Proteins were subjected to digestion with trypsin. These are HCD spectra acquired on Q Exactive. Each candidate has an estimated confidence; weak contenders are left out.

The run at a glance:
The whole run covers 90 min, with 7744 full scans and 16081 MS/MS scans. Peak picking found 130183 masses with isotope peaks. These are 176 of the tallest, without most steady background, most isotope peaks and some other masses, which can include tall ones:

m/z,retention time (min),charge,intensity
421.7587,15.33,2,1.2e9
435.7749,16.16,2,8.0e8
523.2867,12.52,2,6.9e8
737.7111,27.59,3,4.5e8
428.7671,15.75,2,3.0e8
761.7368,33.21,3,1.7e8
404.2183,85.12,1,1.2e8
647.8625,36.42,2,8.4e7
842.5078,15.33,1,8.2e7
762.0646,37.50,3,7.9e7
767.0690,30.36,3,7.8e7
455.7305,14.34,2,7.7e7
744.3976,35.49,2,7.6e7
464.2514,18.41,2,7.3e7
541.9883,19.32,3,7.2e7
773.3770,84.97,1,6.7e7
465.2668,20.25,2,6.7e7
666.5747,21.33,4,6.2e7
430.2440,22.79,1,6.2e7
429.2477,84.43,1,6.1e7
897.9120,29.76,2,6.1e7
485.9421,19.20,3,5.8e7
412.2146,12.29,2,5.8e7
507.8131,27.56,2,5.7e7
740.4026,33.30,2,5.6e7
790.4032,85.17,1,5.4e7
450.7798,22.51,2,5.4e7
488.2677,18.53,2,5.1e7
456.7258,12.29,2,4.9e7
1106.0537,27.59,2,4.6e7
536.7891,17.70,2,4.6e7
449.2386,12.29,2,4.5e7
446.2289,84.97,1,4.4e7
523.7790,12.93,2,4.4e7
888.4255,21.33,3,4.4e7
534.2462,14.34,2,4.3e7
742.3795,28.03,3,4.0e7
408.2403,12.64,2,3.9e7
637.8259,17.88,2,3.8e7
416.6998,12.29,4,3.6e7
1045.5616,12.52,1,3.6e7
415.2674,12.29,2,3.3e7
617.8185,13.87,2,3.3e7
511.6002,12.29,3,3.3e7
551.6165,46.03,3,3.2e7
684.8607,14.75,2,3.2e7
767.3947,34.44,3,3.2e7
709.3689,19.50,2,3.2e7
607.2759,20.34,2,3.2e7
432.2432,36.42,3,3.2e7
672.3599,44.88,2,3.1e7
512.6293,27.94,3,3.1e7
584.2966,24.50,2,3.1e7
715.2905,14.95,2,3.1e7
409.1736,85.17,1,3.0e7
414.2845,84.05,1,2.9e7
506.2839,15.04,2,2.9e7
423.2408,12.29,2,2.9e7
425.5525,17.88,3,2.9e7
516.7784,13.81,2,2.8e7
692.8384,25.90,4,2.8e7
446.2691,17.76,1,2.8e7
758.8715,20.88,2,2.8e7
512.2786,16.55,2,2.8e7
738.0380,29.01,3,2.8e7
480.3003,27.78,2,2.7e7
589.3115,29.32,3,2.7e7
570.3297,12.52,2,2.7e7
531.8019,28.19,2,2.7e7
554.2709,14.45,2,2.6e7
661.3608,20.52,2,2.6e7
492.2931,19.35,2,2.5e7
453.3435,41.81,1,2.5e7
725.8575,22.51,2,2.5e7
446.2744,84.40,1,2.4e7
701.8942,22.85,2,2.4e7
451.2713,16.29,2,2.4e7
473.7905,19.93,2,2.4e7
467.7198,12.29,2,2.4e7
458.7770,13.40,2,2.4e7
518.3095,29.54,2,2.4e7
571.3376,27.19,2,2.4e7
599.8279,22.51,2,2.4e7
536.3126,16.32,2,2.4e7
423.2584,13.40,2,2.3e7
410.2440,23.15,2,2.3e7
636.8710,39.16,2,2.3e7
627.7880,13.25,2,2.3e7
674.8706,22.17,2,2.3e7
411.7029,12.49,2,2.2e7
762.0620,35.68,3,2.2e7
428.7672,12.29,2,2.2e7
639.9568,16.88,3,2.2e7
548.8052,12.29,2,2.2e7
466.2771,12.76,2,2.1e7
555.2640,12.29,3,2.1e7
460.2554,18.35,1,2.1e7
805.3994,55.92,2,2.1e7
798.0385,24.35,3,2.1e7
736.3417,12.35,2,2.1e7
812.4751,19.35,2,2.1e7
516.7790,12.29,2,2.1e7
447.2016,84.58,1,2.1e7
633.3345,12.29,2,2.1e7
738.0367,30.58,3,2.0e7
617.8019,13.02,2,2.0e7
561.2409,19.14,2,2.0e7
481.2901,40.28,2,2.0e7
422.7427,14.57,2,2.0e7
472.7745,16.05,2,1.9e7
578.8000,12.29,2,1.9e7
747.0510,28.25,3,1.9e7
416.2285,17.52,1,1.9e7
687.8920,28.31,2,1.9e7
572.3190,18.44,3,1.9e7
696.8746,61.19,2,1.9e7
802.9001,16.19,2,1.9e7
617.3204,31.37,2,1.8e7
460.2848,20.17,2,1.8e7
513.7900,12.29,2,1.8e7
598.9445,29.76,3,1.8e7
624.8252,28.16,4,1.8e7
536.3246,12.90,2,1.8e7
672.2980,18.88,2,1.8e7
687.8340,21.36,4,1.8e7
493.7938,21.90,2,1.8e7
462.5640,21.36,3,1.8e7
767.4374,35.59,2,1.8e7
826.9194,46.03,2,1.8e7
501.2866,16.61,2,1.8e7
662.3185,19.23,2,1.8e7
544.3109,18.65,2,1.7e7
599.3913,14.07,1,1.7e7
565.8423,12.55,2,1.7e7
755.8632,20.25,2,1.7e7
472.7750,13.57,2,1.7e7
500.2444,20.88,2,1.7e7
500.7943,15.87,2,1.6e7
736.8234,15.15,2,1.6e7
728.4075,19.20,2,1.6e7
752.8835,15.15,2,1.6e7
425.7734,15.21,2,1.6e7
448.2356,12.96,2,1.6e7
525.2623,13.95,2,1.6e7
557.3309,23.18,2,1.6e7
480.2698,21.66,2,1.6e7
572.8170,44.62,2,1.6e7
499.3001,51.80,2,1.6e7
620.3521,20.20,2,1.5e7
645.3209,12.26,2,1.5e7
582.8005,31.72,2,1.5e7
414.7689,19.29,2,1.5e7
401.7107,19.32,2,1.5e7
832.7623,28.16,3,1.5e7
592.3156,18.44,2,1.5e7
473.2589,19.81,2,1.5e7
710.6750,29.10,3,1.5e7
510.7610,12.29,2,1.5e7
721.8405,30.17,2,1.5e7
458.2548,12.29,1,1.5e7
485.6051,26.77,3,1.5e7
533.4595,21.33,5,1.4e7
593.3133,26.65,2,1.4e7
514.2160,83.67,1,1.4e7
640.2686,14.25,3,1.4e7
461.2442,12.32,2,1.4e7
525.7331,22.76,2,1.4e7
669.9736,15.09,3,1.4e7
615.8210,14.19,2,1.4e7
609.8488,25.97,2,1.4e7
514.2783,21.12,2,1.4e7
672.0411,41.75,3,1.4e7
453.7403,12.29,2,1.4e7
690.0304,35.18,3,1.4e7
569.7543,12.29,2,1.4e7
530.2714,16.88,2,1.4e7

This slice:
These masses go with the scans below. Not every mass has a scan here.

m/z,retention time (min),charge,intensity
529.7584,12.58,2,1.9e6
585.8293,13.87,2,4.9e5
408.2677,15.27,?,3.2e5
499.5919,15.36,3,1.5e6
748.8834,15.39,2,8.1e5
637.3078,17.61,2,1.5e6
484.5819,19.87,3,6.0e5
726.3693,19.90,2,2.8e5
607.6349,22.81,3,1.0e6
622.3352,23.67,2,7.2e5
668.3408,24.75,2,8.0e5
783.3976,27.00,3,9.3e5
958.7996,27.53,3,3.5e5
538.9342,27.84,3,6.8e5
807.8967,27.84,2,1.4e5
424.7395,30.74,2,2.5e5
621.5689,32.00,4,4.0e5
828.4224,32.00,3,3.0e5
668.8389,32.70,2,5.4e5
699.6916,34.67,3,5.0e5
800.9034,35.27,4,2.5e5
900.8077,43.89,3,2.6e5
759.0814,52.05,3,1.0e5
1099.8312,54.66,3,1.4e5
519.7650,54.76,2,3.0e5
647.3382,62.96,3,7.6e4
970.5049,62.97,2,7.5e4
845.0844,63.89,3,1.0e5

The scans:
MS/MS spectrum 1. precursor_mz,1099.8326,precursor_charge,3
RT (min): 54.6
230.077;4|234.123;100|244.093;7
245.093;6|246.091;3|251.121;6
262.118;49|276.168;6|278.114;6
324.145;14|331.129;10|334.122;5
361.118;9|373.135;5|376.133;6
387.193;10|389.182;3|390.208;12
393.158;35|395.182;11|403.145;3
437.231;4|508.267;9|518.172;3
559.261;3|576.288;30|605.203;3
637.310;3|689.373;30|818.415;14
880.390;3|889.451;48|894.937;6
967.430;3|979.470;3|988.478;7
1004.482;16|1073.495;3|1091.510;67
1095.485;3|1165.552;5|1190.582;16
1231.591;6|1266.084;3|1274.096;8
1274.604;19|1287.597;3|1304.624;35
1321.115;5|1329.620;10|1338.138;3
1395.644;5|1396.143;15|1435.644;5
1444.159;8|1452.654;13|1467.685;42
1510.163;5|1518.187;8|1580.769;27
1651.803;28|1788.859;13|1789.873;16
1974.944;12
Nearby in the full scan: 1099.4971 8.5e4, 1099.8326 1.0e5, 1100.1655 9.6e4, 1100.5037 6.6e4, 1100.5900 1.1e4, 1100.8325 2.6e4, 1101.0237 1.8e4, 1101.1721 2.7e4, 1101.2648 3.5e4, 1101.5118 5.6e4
Peaks accounted for:
mz,ion
276.168,y2 +TR
390.208,y3 +N
576.288,y4 +W
689.373,y5 +I
818.415,y6 +E
889.451,y7 +A
1004.482,y8 +D
1091.510,y9 +S
1190.582,y10 +V
1304.624,y11 +N
1467.685,y12 +Y
1580.769,y13 +I
1651.803,y14 +A
1788.859,y15 +H
894.937,y15(2+)
1974.944,y16 +W
1274.096,y21(2+)
1338.138,y22(2+) +Q
1395.644,y23(2+) +D
1452.654,y24(2+) +N
1518.187,y25(2+) +M
262.118,b2 +NF
393.158,b3 +M
559.261,y4-NH3
1073.495,y9-H2O
1287.597,y11-NH3
979.470,y16-NH3(2+)
1329.620,y22-NH3(2+)
1444.159,y24-NH3(2+)
245.093,b2-NH3
376.133,b3-NH3
605.203,b5-NH3
234.123,a2
230.077,int. ND
244.093,int. DQ
246.091,int. MN
278.114,int. YN
324.145,int. WH
361.118,int. MND
373.135,int. NEE
395.182,int. WHA
403.145,int. SDAE
437.231,int. IWH
508.267,int. IWHA
1274.604,y21(2+) 13C
1396.143,y23(2+) 13C
1789.873,y15 13C
Ranked matches:
1) NFMNDQSNEEIWHAIYNVSDAEIWNTR picked at isotope +1 | confident

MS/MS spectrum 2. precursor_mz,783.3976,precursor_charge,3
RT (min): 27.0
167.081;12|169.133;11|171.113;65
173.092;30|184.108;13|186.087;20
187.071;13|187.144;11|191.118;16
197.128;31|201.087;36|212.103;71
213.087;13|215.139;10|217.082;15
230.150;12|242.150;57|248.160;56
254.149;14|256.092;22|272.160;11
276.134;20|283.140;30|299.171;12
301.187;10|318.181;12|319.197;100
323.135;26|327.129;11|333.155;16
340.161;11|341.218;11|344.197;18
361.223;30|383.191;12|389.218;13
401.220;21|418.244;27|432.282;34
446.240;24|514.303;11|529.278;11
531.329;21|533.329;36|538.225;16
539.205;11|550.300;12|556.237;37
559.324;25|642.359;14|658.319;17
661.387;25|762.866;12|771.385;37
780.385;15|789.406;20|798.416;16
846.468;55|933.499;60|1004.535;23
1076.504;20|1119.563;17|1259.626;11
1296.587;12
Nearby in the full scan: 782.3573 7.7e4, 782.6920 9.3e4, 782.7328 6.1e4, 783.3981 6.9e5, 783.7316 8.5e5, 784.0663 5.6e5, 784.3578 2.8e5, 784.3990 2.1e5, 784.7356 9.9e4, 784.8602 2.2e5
Peaks accounted for: none
Ranked matches: no peptide assigned

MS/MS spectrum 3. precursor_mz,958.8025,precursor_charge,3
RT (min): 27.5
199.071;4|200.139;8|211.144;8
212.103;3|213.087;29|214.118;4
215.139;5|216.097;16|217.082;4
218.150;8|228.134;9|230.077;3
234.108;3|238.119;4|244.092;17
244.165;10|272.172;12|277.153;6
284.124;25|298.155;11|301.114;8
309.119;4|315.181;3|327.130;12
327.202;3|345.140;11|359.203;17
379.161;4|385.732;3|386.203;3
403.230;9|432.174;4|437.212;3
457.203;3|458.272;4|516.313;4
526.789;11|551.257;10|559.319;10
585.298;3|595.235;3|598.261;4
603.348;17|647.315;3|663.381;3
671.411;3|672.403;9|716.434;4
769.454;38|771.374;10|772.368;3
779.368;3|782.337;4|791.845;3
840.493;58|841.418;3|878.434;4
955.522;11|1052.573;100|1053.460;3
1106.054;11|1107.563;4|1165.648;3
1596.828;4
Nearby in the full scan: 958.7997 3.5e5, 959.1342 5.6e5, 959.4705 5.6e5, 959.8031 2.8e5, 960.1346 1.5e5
Peaks accounted for:
mz,ion
272.172,y2 +PR
359.203,y3 +S
458.272,y4 +V
559.319,y5 +T
672.403,y6 +L
769.454,y7 +P
840.493,y8 +A
955.522,y9 +D
1052.573,y10 +P
526.789,y10(2+)
1165.648,y11 +L
1596.828,y15
315.181,b2 +WK
771.374,b7
298.155,b2-NH3
598.261,b5-NH3
782.337,b14-H2O(2+)
199.071,int. ES-H2O
211.144,int. LP
213.087,int. PD
215.139,int. LT
216.097,int. SQ
217.082,int. ES
228.134,int. AGV
230.077,int. ND
244.092,int. DQ
284.124,int. PDA
301.114,int. NDA
327.130,int. ESQ-H2O
345.140,int. ESQ
379.161,int. SQY
432.174,int. STDQ
Ranked matches:
1) WKNDAGVESQYSTDQLPDAPLTVSPR | confident

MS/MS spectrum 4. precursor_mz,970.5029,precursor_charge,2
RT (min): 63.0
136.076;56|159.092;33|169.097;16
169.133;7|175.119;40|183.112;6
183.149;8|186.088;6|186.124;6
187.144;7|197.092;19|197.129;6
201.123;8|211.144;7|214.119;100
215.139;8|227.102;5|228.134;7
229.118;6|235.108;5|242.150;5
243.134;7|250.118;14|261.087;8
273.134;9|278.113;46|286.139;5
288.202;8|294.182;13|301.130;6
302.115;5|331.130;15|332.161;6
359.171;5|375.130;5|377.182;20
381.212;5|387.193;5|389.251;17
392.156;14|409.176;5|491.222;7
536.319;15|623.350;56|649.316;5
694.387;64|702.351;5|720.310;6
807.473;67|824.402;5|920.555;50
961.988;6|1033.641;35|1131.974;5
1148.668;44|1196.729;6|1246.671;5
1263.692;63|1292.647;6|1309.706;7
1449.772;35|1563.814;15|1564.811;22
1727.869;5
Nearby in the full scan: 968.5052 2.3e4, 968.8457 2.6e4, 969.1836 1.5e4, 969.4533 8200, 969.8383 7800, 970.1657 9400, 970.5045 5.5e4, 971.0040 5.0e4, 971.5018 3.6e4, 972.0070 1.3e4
Peaks accounted for:
mz,ion
175.119,y1 +R
288.202,y2 +I
389.251,y3 +T
536.319,y4 +F
623.350,y5 +S
694.387,y6 +A
807.473,y7 +L
920.555,y8 +L
1033.641,y9 +L
1148.668,y10 +D
1263.692,y11 +D
1449.772,y12 +W
1563.814,y13 +N
214.119,b2 +VN
377.182,b3 +Y
491.222,b4 +N
1246.671,y11-NH3
197.092,b2-NH3
359.171,b3-H2O
186.124,a2
961.988,precursor-NH3(2+)
187.144,int. TI-CO
197.129,int. TI-H2O
201.123,int. DL-CO
215.139,int. TI
229.118,int. DL
235.108,int. SF
250.118,int. NY-CO
273.134,int. NW-CO
278.113,int. NY
301.130,int. NW
302.115,int. WD
392.156,int. NYN
136.076,imm. Y
159.092,imm. W
1564.811,y13 13C
Ranked matches:
1) VNYNWDDLLLASFTIR | confident

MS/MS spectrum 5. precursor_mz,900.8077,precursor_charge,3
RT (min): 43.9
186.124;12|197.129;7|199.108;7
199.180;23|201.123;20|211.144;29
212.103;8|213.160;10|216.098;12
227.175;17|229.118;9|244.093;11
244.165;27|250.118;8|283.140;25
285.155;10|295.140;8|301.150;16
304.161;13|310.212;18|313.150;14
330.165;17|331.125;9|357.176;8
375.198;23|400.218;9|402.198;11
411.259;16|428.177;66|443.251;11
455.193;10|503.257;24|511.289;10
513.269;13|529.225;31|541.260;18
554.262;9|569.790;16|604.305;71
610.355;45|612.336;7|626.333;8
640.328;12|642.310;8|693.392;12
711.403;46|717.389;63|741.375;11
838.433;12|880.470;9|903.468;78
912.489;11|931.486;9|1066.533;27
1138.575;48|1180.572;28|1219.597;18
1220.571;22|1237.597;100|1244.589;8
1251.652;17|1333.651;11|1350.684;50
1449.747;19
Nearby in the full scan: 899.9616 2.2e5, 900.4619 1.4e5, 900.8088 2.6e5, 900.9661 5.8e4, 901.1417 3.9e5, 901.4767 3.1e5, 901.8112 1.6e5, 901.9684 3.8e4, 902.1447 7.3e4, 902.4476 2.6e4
Peaks accounted for:
mz,ion
304.161,y2 +ER
375.198,y3 +A
503.257,y4 +Q
604.305,y5 +T
717.389,y6 +L
903.468,y7 +W
1066.533,y8 +Y
1180.572,y9 +N
1237.597,y10 +G
1350.684,y11 +L
1449.747,y12 +V
301.150,b3 +DGK
511.289,b5 +PI
610.355,b6 +V
711.403,b7 +T
1138.575,b11
569.790,b11(2+)
1251.652,b12 +I
626.333,b12(2+)
1220.571,y10-NH3
1333.651,y11-NH3
283.140,b3-H2O
693.392,b7-H2O
186.124,int. GK
199.108,int. TP
201.123,int. VT
211.144,int. PI
213.160,int. IV
216.098,int. SQ
229.118,int. DI
244.093,int. QD
285.155,int. LGN
295.140,int. PSQ-H2O
310.212,int. PIV
313.150,int. PSQ
331.125,int. SQD
357.176,int. QDI
411.259,int. PIVT
428.177,int. PSQD
541.260,int. PSQDI
640.328,int. PSQDIV
Ranked matches:
1) DGKPIVTPSQDIVLGNYWLTQAER | confident

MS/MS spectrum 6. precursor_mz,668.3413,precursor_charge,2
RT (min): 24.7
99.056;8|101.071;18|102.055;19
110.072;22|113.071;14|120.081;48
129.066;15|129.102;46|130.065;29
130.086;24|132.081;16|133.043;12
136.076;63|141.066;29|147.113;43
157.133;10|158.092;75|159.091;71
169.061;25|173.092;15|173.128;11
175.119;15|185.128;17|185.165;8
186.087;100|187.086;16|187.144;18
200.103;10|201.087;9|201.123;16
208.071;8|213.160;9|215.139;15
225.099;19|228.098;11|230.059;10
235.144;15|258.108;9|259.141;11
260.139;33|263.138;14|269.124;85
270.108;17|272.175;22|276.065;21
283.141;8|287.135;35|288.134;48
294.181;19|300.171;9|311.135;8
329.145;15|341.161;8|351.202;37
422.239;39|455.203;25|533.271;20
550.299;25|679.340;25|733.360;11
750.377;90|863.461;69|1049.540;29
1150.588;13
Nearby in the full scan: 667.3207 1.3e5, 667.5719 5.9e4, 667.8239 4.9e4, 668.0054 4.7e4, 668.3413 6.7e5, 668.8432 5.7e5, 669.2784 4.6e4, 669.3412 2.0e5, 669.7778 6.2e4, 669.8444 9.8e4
Peaks accounted for:
mz,ion
147.113,y1 +K
294.181,y2 +F
351.202,y3 +G
422.239,y4 +A
550.299,y5 +Q
679.340,y6 +E
750.377,y7 +A
863.461,y8 +I
1049.540,y9 +W
1150.588,y10 +T
186.087,b2 +NA
287.135,b3 +T
129.102,y1-H2O
130.086,y1-NH3
533.271,y5-NH3
169.061,b2-NH3
269.124,b3-H2O
270.108,b3-NH3
455.203,b4-H2O
158.092,a2
259.141,a3
129.066,int. AG
157.133,int. IA-CO
173.092,int. AT
185.128,int. IA
200.103,int. QA
201.087,int. AE
258.108,int. EQ
260.139,int. TW-CO
272.175,int. WI-CO
288.134,int. TW
300.171,int. WI
311.135,int. AEQ-H2O
329.145,int. AEQ
101.071,imm. Q
102.055,imm. E
120.081,imm. F
159.091,imm. W
Ranked matches:
1) NATWIAEQAGFK | confident

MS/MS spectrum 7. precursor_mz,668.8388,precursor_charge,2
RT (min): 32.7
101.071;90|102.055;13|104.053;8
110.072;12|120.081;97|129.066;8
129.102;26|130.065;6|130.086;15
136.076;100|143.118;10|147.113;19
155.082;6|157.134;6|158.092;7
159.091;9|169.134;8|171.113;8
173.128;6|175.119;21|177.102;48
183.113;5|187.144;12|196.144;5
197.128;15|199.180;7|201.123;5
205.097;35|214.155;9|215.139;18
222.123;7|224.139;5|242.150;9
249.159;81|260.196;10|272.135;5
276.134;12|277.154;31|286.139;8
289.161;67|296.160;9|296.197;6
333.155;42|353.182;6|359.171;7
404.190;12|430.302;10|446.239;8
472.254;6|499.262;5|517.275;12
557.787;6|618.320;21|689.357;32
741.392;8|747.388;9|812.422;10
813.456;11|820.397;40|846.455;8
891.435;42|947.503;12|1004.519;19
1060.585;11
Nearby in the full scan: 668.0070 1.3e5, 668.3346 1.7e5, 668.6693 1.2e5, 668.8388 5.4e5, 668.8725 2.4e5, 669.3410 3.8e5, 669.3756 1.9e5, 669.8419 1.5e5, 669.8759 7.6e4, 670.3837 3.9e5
Peaks accounted for:
mz,ion
175.119,y1 +R
289.161,y3 +GG
404.190,y4 +D
618.320,y6 +TL
689.357,y7 +A
891.435,y9 +AM
1004.519,y10 +L
205.097,b2 +GF
333.155,b3 +Q
446.239,b4 +L
517.275,b5 +A
820.397,b8 +MAT
158.092,y1-NH3
272.135,y3-NH3
557.787,y11-H2O(2+)
499.262,b5-H2O
177.102,a2
187.144,int. TL-CO
197.128,int. TL-H2O
214.155,int. QL-CO
215.139,int. TL
242.150,int. QL
276.134,int. FQ
286.139,int. LDG
101.071,imm. Q
104.053,imm. M
120.081,imm. F
Ranked matches:
1) GFQLAMATLDGGR | confident

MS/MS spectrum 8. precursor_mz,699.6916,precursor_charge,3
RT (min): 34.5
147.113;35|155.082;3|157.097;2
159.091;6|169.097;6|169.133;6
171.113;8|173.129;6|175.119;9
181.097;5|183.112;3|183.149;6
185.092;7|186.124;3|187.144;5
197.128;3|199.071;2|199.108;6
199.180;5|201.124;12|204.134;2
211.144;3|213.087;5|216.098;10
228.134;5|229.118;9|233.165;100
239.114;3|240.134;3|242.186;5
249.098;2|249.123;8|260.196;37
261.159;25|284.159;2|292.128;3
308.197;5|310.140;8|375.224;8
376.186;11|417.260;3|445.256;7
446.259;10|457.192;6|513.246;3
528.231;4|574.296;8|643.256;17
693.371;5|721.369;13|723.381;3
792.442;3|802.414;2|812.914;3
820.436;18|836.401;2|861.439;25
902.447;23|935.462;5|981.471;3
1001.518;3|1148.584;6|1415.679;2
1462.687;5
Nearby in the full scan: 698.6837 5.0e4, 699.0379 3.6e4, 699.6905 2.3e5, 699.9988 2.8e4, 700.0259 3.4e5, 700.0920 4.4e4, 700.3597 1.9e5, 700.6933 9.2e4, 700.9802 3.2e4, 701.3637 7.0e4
Peaks accounted for:
mz,ion
147.113,y1 +K
260.196,y2 +I
375.224,y3 +D
446.259,y4 +A
902.447,y8
1001.518,y9 +V
1148.584,y10 +F
812.914,y14(2+)
861.439,y15(2+) +P
261.159,b2 +FL
376.186,b3 +D
820.436,b7
242.186,y2-H2O
233.165,a2
792.442,a7
169.133,int. VP-CO
171.113,int. PT-CO
181.097,int. PT-H2O
183.149,int. PL-CO
185.092,int. DP-CO
197.128,int. VP
199.108,int. PT
201.124,int. LD-CO
211.144,int. PL
213.087,int. DP
229.118,int. LD
308.197,int. PPL
310.140,int. DPP
445.256,int. PPLH
457.192,int. PTEE
513.246,int. HEFV
528.231,int. PTEEA
574.296,int. PPLHE
643.256,int. PTEEAD
721.369,int. PPLHEF
723.381,int. PLHEFV
Ranked matches:
1) FLDPPLHEFVPTEEADIK | confident

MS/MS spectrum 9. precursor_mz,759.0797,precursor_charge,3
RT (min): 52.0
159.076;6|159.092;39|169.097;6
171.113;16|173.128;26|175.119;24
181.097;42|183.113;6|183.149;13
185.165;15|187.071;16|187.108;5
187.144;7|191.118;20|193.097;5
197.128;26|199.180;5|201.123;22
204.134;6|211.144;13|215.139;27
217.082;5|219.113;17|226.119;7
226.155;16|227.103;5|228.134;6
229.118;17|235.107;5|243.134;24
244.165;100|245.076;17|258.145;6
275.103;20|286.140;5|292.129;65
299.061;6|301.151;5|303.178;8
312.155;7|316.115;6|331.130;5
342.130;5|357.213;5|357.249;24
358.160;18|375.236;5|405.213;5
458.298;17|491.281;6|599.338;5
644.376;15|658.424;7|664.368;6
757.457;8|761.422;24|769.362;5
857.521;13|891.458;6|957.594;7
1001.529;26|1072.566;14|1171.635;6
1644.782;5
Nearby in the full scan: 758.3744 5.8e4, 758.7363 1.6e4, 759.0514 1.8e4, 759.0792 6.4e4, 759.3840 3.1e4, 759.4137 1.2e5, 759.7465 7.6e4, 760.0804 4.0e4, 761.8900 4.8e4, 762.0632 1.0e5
Peaks accounted for:
mz,ion
244.165,y2 +PK
357.249,y3 +L
458.298,y4 +T
644.376,y5 +W
757.457,y6 +L
1001.529,y8 +DE
1072.566,y9 +A
1171.635,y10 +V
292.129,b2 +YQ
405.213,b3 +I
761.422,b6 +DKL
226.155,y2-H2O
275.103,b2-NH3
286.140,int. VAD
316.115,int. ADE
357.213,int. IDK
358.160,int. DEL
159.092,imm. W
Ranked matches:
1) YQIDKLELTVADELWTLPK | confident

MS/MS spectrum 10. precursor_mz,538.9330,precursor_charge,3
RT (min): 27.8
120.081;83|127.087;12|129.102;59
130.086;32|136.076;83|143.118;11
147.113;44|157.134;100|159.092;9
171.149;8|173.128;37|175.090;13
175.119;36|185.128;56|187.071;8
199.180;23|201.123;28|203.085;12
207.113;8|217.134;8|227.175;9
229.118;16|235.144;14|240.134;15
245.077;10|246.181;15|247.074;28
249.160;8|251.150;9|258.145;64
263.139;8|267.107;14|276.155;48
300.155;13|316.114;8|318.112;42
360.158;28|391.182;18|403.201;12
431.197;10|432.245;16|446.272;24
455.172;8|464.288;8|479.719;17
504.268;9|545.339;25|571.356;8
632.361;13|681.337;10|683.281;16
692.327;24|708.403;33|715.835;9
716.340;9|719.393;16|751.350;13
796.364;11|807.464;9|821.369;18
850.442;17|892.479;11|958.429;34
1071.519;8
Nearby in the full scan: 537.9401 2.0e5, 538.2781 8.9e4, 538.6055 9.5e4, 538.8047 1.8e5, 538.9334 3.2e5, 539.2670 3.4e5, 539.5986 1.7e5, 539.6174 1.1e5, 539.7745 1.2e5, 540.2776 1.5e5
Peaks accounted for:
mz,ion
147.113,y1 +K
276.155,y2 +E
391.182,y3 +D
504.268,y4 +I
692.327,y6 +GM
821.369,y7 +E
958.429,y8 +H
479.719,y8(2+)
1071.519,y9 +L
715.835,y12(2+) +MDL
751.350,y13(2+) +A
185.128,b2 +IA
431.197,b4 +MD
129.102,y1-H2O
130.086,y1-NH3
258.145,y2-H2O
157.134,a2
403.201,a4
318.112,int. AMD
360.158,int. MDL
455.172,int. HEGM
716.340,y12(2+) 13C
Ranked matches:
1) IAMDLLHEGMIDEK | confident

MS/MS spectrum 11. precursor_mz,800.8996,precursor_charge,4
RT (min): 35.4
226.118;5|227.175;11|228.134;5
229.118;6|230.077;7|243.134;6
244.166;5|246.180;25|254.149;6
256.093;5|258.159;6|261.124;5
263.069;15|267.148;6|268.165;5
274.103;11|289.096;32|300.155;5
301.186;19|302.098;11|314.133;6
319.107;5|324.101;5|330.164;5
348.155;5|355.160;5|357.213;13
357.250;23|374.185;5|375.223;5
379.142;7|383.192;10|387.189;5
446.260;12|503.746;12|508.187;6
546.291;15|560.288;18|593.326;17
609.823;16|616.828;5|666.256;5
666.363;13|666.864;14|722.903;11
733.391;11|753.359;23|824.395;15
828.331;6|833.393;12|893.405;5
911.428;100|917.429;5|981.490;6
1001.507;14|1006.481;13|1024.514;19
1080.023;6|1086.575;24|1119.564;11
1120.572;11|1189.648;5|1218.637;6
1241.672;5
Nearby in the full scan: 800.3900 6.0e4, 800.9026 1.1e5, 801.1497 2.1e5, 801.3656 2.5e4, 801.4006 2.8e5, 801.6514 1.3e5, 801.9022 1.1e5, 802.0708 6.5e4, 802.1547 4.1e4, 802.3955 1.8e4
Peaks accounted for:
mz,ion
246.180,y2 +VK
375.223,y3 +E
446.260,y4 +A
593.326,y5 +F
753.359,y6 +C[+57.0215]
824.395,y7 +A
911.428,y8 +S
1024.514,y9 +I
733.391,b6
1006.481,b9 +GSE
503.746,b9(2+)
1119.564,b10 +I
560.288,b10(2+)
1218.637,b11 +V
609.823,b11(2+)
666.363,b12(2+) +L
722.903,b13(2+) +L
981.490,b18(2+)
357.213,y3-H2O
387.189,b7-NH3(2+)
1080.023,b20-H2O(2+)
227.175,int. LL
229.118,int. EV
230.077,int. DN
243.134,int. EI
256.093,int. TDG-H2O
261.124,int. YP
274.103,int. TDG
300.155,int. AEV
302.098,int. DGE
314.133,int. PTD
319.107,int. SAC[+57.0215]
330.164,int. SEI
348.155,int. FAE
379.142,int. AC[+57.0215]F
508.187,int. C[+57.0215]FAE
666.864,b12(2+) 13C
1120.572,b10 13C
Ranked matches:
1) KKYPTDGSEIVLLTDGEDNTISAC[+57.0215]FAEVK | confident

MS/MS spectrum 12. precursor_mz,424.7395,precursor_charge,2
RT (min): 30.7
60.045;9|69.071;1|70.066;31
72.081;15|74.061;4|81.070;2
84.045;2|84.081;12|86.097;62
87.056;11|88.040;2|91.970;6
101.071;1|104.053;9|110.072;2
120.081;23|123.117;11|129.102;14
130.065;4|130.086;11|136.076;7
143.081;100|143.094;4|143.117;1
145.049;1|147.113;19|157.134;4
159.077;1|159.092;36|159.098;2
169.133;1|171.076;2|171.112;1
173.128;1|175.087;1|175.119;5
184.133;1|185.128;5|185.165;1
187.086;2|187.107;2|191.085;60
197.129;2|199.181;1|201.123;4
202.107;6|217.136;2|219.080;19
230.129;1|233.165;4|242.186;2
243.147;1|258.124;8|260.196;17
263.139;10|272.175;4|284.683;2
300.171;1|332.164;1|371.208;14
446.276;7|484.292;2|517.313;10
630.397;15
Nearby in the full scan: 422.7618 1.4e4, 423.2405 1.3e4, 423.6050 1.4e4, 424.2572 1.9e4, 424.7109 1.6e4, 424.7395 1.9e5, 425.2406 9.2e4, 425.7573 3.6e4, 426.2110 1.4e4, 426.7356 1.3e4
Peaks accounted for:
mz,ion
147.113,y1 +K
260.196,y2 +L
446.276,y3 +W
517.313,y4 +A
630.397,y5 +L
219.080,b2 +SM
332.164,b3 +L
129.102,y1-H2O
130.086,y1-NH3
242.186,y2-H2O
60.045,a1
191.085,a2
157.134,int. LA-CO
185.128,int. LA
230.129,int. AW-CO
258.124,int. AW
272.175,int. WL-CO
300.171,int. WL
371.208,int. LAW
484.292,int. LAWL
84.081,imm. K-NH3
86.097,imm. L/I
104.053,imm. M
159.092,imm. W
Ranked matches:
1) SMLAWLK | confident

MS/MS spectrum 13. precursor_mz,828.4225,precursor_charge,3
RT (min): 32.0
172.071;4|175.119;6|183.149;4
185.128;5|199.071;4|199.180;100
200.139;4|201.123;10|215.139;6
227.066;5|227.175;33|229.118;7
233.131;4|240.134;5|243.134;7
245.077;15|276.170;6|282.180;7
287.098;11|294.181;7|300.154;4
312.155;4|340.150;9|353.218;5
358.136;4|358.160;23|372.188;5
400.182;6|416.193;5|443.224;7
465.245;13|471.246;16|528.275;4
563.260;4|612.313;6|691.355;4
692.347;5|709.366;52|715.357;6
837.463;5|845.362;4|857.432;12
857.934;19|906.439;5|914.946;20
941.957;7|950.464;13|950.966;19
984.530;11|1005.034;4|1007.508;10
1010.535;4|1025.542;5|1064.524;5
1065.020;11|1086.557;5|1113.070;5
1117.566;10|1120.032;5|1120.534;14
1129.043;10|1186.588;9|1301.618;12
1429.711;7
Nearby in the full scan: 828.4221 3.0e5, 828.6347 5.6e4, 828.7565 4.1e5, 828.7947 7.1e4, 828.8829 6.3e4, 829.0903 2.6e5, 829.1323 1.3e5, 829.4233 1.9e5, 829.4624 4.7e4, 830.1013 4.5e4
Peaks accounted for:
mz,ion
294.181,y2 +FK
465.245,y4 +GN
612.313,y5 +F
709.366,y6 +P
837.463,y7 +K
984.530,y8 +F
1186.588,y10 +SD
1301.618,y11 +D
1429.711,y12 +K
715.357,y12(2+)
857.432,y15(2+) +GNI
914.946,y16(2+) +N[+0.9840]
950.464,y17(2+) +A
1064.524,y19(2+) +DL
1129.043,y20(2+) +E
227.175,b2 +LI
471.246,b4 +ED
276.170,y2-H2O
906.439,y16-NH3(2+)
941.957,y17-NH3(2+)
1120.032,y20-H2O(2+)
1120.534,y20-NH3(2+)
199.180,a2
172.071,int. GN
185.128,int. LA
201.123,int. DL-CO
215.139,int. IE-CO
227.066,int. ED-H2O
229.118,int. DL
243.134,int. IE
245.077,int. ED
287.098,int. N[+0.9840]GN
300.154,int. DLA
340.150,int. IED-H2O
358.136,int. AN[+0.9840]GN
358.160,int. IED
400.182,int. N[+0.9840]GNI
416.193,int. PFGN
563.260,int. PFGNF
857.934,y15(2+) 13C
950.966,y17(2+) 13C
1065.020,y19(2+) 13C
Ranked matches:
1) LIEDLAN[+0.9840]GNIKDSDFKPFGNFK | probable

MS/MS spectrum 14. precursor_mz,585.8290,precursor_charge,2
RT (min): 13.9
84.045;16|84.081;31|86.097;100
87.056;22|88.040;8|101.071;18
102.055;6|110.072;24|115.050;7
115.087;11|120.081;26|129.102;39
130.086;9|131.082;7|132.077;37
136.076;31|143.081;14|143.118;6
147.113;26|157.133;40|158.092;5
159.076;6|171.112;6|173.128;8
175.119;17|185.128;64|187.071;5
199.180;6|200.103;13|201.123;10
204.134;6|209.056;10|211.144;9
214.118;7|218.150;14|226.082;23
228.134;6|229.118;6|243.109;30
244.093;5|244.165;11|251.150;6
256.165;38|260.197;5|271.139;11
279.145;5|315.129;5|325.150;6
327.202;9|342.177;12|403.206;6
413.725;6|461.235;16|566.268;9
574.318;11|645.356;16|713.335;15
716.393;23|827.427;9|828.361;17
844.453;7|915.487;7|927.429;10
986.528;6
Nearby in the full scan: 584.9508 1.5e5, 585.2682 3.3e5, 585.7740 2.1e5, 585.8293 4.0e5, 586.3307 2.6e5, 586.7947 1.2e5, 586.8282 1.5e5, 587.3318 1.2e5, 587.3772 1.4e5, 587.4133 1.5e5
Peaks accounted for:
mz,ion
461.235,y4
574.318,y5 +I
645.356,y6 +A
716.393,y7 +A
844.453,y8 +Q
915.487,y9 +A
986.528,y10 +A
185.128,b2 +LA
256.165,b3 +A
327.202,b4 +A
115.050,y1-H2O
827.427,y8-NH3
413.725,y8-H2O(2+)
157.133,a2
214.118,int. AAA
271.139,int. AAQ
342.177,int. AAAQ
84.045,imm. E-H2O
84.081,imm. K-NH3
86.097,imm. L/I
87.056,imm. N
101.071,imm. Q
102.055,imm. E
Ranked matches:
1) LAAAQAAIAEKN | confident

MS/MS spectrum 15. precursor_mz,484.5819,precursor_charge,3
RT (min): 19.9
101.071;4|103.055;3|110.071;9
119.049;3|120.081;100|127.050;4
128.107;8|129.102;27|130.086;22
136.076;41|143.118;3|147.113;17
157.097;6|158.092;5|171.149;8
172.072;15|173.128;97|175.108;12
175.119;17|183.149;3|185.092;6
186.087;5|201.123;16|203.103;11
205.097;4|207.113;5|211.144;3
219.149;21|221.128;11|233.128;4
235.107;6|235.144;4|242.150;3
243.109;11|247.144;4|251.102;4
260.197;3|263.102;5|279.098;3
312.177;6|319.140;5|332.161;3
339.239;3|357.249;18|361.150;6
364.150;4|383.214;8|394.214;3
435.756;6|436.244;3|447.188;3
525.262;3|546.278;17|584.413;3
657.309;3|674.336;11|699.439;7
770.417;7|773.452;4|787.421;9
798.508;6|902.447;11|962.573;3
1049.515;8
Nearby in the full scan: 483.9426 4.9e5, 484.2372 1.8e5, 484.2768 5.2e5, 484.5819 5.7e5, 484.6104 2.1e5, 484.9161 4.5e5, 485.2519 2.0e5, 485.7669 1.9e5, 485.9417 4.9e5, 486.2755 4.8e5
Peaks accounted for:
mz,ion
175.119,y1 +R
312.177,y2 +H
383.214,y3 +A
546.278,y4 +Y
674.336,y5 +Q
787.421,y6 +L
394.214,y6(2+)
902.447,y7 +D
1049.515,y8 +F
525.262,y8(2+)
201.123,b2 +SI
158.092,y1-NH3
657.309,y5-NH3
173.128,a2
175.108,int. TT-CO
185.092,int. TT-H2O
203.103,int. TT
207.113,int. YA-CO
235.107,int. YA
242.150,int. LQ
263.102,int. FD
364.150,int. TFD
101.071,imm. Q
110.071,imm. H
120.081,imm. F
136.076,imm. Y
Ranked matches:
1) SITTFDLQYAHR | confident

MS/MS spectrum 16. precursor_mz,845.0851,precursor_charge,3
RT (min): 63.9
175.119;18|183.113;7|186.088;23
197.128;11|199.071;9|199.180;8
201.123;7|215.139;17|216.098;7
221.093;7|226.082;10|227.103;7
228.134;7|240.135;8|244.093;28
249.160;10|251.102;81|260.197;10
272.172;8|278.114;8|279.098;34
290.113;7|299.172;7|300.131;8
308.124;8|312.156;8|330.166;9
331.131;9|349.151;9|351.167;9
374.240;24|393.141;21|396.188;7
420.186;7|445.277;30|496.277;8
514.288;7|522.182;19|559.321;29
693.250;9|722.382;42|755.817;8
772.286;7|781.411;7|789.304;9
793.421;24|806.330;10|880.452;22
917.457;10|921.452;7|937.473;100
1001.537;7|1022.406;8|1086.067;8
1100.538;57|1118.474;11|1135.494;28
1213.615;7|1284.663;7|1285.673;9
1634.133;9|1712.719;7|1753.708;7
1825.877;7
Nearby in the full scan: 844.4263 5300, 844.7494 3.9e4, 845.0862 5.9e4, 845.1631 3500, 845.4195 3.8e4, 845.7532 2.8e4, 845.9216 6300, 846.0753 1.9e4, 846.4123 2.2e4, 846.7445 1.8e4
Peaks accounted for:
mz,ion
260.197,y2 +IK
374.240,y3 +N
445.277,y4 +A
559.321,y5 +N
722.382,y6 +Y
793.421,y7 +A
880.452,y8 +S
937.473,y9 +G
1100.538,y10 +Y
1213.615,y11 +L
1284.663,y12 +A
279.098,b2 +DY
393.141,b3 +N
522.182,b4 +E
693.250,b6 +NG
806.330,b7 +L
1022.406,b9 +SE
1135.494,b10 +L
789.304,b7-NH3
251.102,a2
183.113,int. LS-H2O
186.088,int. NA
201.123,int. LS
216.098,int. GSA
221.093,int. YG
226.082,int. NE-H2O
228.134,int. NI
244.093,int. NE
278.114,int. YN
290.113,int. YGS-H2O
299.172,int. ANI
300.131,int. NAN
308.124,int. YGS
312.156,int. LSE-H2O
330.166,int. LSE
349.151,int. AYN
420.186,int. AYNA
1285.673,y12 13C
Ranked matches:
1) DYNENGLSELLALYGSAYNANIK picked at isotope +1 | confident

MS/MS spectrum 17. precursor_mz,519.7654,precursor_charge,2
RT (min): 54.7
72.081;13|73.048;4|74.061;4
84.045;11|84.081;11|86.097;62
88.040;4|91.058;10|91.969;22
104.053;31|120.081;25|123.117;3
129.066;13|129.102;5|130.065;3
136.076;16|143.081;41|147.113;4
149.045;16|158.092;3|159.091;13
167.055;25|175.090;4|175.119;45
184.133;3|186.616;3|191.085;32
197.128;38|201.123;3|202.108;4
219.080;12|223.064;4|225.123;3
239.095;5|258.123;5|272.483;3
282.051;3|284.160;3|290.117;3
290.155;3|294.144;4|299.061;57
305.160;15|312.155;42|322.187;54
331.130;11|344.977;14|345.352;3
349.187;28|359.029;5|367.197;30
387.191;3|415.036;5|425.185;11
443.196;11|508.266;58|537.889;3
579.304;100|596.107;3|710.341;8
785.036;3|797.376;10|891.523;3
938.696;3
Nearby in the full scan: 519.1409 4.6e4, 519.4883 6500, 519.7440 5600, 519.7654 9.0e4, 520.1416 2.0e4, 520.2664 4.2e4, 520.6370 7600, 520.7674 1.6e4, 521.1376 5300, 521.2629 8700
Peaks accounted for:
mz,ion
175.119,y1 +R
322.187,y2 +F
508.266,y3 +W
579.304,y4 +A
290.155,y4(2+)
710.341,y5 +M
797.376,y6 +S
158.092,y1-NH3
305.160,y2-NH3
225.123,b2-NH3
312.155,b3-NH3
443.196,b4-NH3
191.085,int. SM-CO
201.123,int. IS
219.080,int. SM
258.123,int. AW
290.117,int. SMA
84.045,imm. Q-NH3
86.097,imm. L/I
104.053,imm. M
120.081,imm. F
159.091,imm. W
Ranked matches:
1) QISMAWFR | confident

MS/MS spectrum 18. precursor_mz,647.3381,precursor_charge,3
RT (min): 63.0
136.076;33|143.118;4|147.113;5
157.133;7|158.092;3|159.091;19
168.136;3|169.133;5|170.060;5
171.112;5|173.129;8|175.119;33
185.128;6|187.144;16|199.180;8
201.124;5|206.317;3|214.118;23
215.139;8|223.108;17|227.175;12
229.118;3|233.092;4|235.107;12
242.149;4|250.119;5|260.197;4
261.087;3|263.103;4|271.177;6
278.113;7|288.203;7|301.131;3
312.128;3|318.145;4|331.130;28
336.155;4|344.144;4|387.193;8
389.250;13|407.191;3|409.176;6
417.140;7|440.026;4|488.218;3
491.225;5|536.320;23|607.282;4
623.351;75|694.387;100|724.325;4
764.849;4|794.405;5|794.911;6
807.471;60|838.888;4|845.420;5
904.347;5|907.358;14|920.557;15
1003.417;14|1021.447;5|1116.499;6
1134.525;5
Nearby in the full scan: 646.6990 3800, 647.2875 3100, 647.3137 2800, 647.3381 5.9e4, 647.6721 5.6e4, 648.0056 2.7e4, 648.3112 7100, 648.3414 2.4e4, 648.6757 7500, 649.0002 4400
The same neutral mass as scan 4, in a different charge state and at about the same time. Recurring here: that scan's y1, y2, y3, y4, y5, y6, y7 and y8.
Peaks accounted for:
mz,ion
175.119,y1 +R
288.203,y2 +I
389.250,y3 +T
536.320,y4 +F
623.351,y5 +S
694.387,y6 +A
807.471,y7 +L
920.557,y8 +L
214.118,b2 +VN
491.225,b4 +YN
907.358,b7 +WDD
158.092,y1-NH3
271.177,y2-NH3
1003.417,b8-NH3
1116.499,b9-NH3
157.133,int. LA-CO
185.128,int. LA
187.144,int. TI-CO
199.180,int. LL-CO
201.124,int. DL-CO
215.139,int. TI
227.175,int. LL
229.118,int. DL
235.107,int. SF
250.119,int. NY-CO
278.113,int. NY
301.131,int. NW
318.145,int. SFT-H2O
336.155,int. SFT
344.144,int. DDL
407.191,int. ASFT
417.140,int. WDD
136.076,imm. Y
159.091,imm. W
Ranked matches:
1) VNYNWDDLLLASFTIR | confident

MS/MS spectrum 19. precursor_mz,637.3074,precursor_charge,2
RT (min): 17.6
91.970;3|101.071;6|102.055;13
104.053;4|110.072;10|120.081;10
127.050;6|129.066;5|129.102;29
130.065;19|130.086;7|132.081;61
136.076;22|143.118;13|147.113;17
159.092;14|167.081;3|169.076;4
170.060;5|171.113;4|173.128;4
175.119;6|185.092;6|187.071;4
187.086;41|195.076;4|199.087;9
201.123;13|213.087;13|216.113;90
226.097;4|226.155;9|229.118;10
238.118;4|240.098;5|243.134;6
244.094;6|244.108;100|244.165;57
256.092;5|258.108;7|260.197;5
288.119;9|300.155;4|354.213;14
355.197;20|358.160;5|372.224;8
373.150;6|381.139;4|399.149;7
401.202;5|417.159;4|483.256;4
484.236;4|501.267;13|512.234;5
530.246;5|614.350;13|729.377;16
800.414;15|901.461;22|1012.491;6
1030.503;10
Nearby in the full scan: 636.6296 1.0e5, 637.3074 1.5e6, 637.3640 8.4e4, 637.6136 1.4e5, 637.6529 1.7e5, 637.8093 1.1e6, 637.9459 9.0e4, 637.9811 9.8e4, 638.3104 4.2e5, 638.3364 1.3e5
Peaks accounted for:
mz,ion
147.113,y1 +K
244.165,y2 +P
372.224,y3 +Q
501.267,y4 +E
614.350,y5 +I
729.377,y6 +D
800.414,y7 +A
901.461,y8 +T
1030.503,y9 +E
244.108,b2 +GW
373.150,b3 +E
129.102,y1-H2O
130.086,y1-NH3
226.155,y2-H2O
354.213,y3-H2O
355.197,y3-NH3
483.256,y4-H2O
484.236,y4-NH3
1012.491,y9-H2O
226.097,b2-H2O
216.113,a2
187.071,int. AD
201.123,int. DI-CO
229.118,int. DI
240.098,int. EQ-H2O
243.134,int. IE
258.108,int. EQ
288.119,int. TAD
300.155,int. ADI
358.160,int. DIE
401.202,int. TADI
417.159,int. ETAD
101.071,imm. Q
102.055,imm. E
159.092,imm. W
Ranked matches:
1) GWETADIEQPK | confident

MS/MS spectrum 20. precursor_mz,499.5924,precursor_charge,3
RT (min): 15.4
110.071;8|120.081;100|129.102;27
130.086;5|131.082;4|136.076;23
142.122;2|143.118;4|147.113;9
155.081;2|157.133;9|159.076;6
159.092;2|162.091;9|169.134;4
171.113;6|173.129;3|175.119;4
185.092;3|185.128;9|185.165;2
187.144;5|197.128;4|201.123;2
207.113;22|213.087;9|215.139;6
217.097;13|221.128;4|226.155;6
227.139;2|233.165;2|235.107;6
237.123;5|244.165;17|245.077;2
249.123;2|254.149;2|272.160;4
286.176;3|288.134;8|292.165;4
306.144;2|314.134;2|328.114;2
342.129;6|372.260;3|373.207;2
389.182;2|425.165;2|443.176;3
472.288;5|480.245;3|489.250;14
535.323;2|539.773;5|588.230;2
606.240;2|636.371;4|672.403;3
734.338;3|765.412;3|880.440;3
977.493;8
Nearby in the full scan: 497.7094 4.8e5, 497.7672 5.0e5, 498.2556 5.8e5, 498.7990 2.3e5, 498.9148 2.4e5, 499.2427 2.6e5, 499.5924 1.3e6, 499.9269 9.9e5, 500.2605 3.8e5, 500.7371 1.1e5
Peaks accounted for:
mz,ion
147.113,y1 +K
244.165,y2 +P
372.260,y3 +K
535.323,y4 +Y
636.371,y5 +T
765.412,y6 +E
880.440,y7 +D
977.493,y8 +P
489.250,y8(2+)
539.773,y9(2+) +T
235.107,b2 +FS
306.144,b3 +A
129.102,y1-H2O
130.086,y1-NH3
226.155,y2-H2O
227.139,y2-NH3
480.245,y8-H2O(2+)
217.097,b2-H2O
288.134,b3-H2O
207.113,a2
131.082,int. SA-CO
157.133,int. AL-CO
159.076,int. SA
185.092,int. PD-CO
185.128,int. AL
187.144,int. LT-CO
197.128,int. LT-H2O
213.087,int. PD
215.139,int. LT
245.077,int. DE
254.149,int. SAL-H2O
272.160,int. SAL
286.176,int. ALT
292.165,int. YK
314.134,int. TPD
342.129,int. PDE
373.207,int. SALT
443.176,int. TPDE
606.240,int. PDETY
734.338,int. PDETYK
120.081,imm. F
136.076,imm. Y
Ranked matches:
1) FSALTPDETYKPK | confident

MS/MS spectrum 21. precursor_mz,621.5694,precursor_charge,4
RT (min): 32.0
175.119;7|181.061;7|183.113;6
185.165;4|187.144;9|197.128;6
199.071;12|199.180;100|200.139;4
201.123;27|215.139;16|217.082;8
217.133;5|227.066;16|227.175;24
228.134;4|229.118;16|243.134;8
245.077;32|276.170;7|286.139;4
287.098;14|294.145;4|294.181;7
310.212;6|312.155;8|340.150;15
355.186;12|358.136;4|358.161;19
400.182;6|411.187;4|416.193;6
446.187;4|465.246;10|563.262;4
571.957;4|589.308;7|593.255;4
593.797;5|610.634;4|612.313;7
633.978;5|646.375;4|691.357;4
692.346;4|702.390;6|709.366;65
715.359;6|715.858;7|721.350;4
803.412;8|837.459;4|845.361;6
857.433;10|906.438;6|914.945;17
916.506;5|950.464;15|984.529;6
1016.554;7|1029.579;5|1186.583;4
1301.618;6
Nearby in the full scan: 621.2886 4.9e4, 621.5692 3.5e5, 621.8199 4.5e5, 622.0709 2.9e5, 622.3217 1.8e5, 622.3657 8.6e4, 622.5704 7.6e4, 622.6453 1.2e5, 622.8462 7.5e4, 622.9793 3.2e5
The same neutral mass as scan 13, in a different charge state and at about the same time. Shared peaks include that scan's y7, y8, y10, y11, y12(2+), y15(2+), y16(2+) and y17(2+).
Peaks accounted for:
mz,ion
294.181,y2 +FK
465.246,y4 +GN
612.313,y5 +F
709.366,y6 +P
355.186,y6(2+)
837.459,y7 +K
984.529,y8 +F
1186.583,y10 +SD
593.797,y10(2+)
1301.618,y11 +D
715.359,y12(2+) +K
857.433,y15(2+) +GNI
571.957,y15(3+)
914.945,y16(2+) +N[+0.9840]
950.464,y17(2+) +A
633.978,y17(3+)
227.175,b2 +LI
276.170,y2-H2O
692.346,y6-NH3
906.438,y16-NH3(2+)
199.180,a2
200.139,int. NI-CO
201.123,int. DL-CO
215.139,int. IE-CO
217.082,int. ED-CO
227.066,int. ED-H2O
228.134,int. NI
229.118,int. DL
243.134,int. IE
245.077,int. ED
287.098,int. N[+0.9840]GN
340.150,int. IED-H2O
358.136,int. AN[+0.9840]GN
358.161,int. IED
400.182,int. N[+0.9840]GNI
416.193,int. PFGN
446.187,int. KDSD
563.262,int. PFGNF
715.858,y12(2+) 13C
Ranked matches:
1) LIEDLAN[+0.9840]GNIKDSDFKPFGNFK | confident

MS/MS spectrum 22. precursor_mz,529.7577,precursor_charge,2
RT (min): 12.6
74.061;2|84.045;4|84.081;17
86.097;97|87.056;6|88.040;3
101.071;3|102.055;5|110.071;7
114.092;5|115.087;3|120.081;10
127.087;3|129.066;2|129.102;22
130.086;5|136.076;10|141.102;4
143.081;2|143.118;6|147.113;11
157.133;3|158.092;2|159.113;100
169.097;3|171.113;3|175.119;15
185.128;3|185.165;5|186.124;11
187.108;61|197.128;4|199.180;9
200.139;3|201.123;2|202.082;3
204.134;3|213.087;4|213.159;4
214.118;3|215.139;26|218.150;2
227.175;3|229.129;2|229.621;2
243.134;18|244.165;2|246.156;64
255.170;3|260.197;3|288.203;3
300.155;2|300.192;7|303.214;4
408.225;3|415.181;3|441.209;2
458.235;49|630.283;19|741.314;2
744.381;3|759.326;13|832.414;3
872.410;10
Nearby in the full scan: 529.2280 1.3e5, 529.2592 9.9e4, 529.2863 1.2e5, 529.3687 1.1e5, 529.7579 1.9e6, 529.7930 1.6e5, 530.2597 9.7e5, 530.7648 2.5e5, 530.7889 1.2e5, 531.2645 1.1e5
Peaks accounted for:
mz,ion
175.119,y1 +R
246.156,y2 +A
458.235,y4 +PD
630.283,y6 +GD
759.326,y7 +E
872.410,y8 +L
187.108,b2 +SV
300.192,b3 +L
158.092,y1-NH3
229.129,y2-NH3
441.209,y4-NH3
741.314,y7-H2O
169.097,b2-H2O
159.113,a2
185.165,int. VL-CO
213.087,int. DP
213.159,int. VL
215.139,int. LE-CO
243.134,int. LE
300.155,int. LEG
415.181,int. LEGD
84.045,imm. E-H2O
86.097,imm. L/I
88.040,imm. D
102.055,imm. E
Ranked matches:
1) SVLEGDPDAR | probable

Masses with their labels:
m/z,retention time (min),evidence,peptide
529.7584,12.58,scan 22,SVLEGDPDAR
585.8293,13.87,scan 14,LAAAQAAIAEKN
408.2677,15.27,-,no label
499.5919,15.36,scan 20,FSALTPDETYKPK
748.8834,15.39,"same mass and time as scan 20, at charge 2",FSALTPDETYKPK
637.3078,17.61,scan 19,GWETADIEQPK
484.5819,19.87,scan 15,SITTFDLQYAHR
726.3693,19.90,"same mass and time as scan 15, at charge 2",SITTFDLQYAHR
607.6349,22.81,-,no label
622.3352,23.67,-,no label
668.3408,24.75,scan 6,NATWIAEQAGFK
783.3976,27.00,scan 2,no label
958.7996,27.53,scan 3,WKNDAGVESQYSTDQLPDAPLTVSPR
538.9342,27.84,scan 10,IAMDLLHEGMIDEK
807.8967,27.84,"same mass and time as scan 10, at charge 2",IAMDLLHEGMIDEK
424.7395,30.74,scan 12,SMLAWLK
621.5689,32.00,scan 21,LIEDLAN[+0.9840]GNIKDSDFKPFGNFK
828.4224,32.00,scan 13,LIEDLAN[+0.9840]GNIKDSDFKPFGNFK
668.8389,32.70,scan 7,GFQLAMATLDGGR
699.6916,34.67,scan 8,FLDPPLHEFVPTEEADIK
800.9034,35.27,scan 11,KKYPTDGSEIVLLTDGEDNTISAC[+57.0215]FAEVK
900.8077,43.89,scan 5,DGKPIVTPSQDIVLGNYWLTQAER
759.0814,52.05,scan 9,YQIDKLELTVADELWTLPK
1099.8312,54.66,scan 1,NFMNDQSNEEIWHAIYNVSDAEIWNTR picked at isotope +1
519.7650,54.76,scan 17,QISMAWFR
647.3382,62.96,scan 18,VNYNWDDLLLASFTIR
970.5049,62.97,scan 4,VNYNWDDLLLASFTIR
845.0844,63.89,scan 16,DYNENGLSELLALYGSAYNANIK picked at isotope +1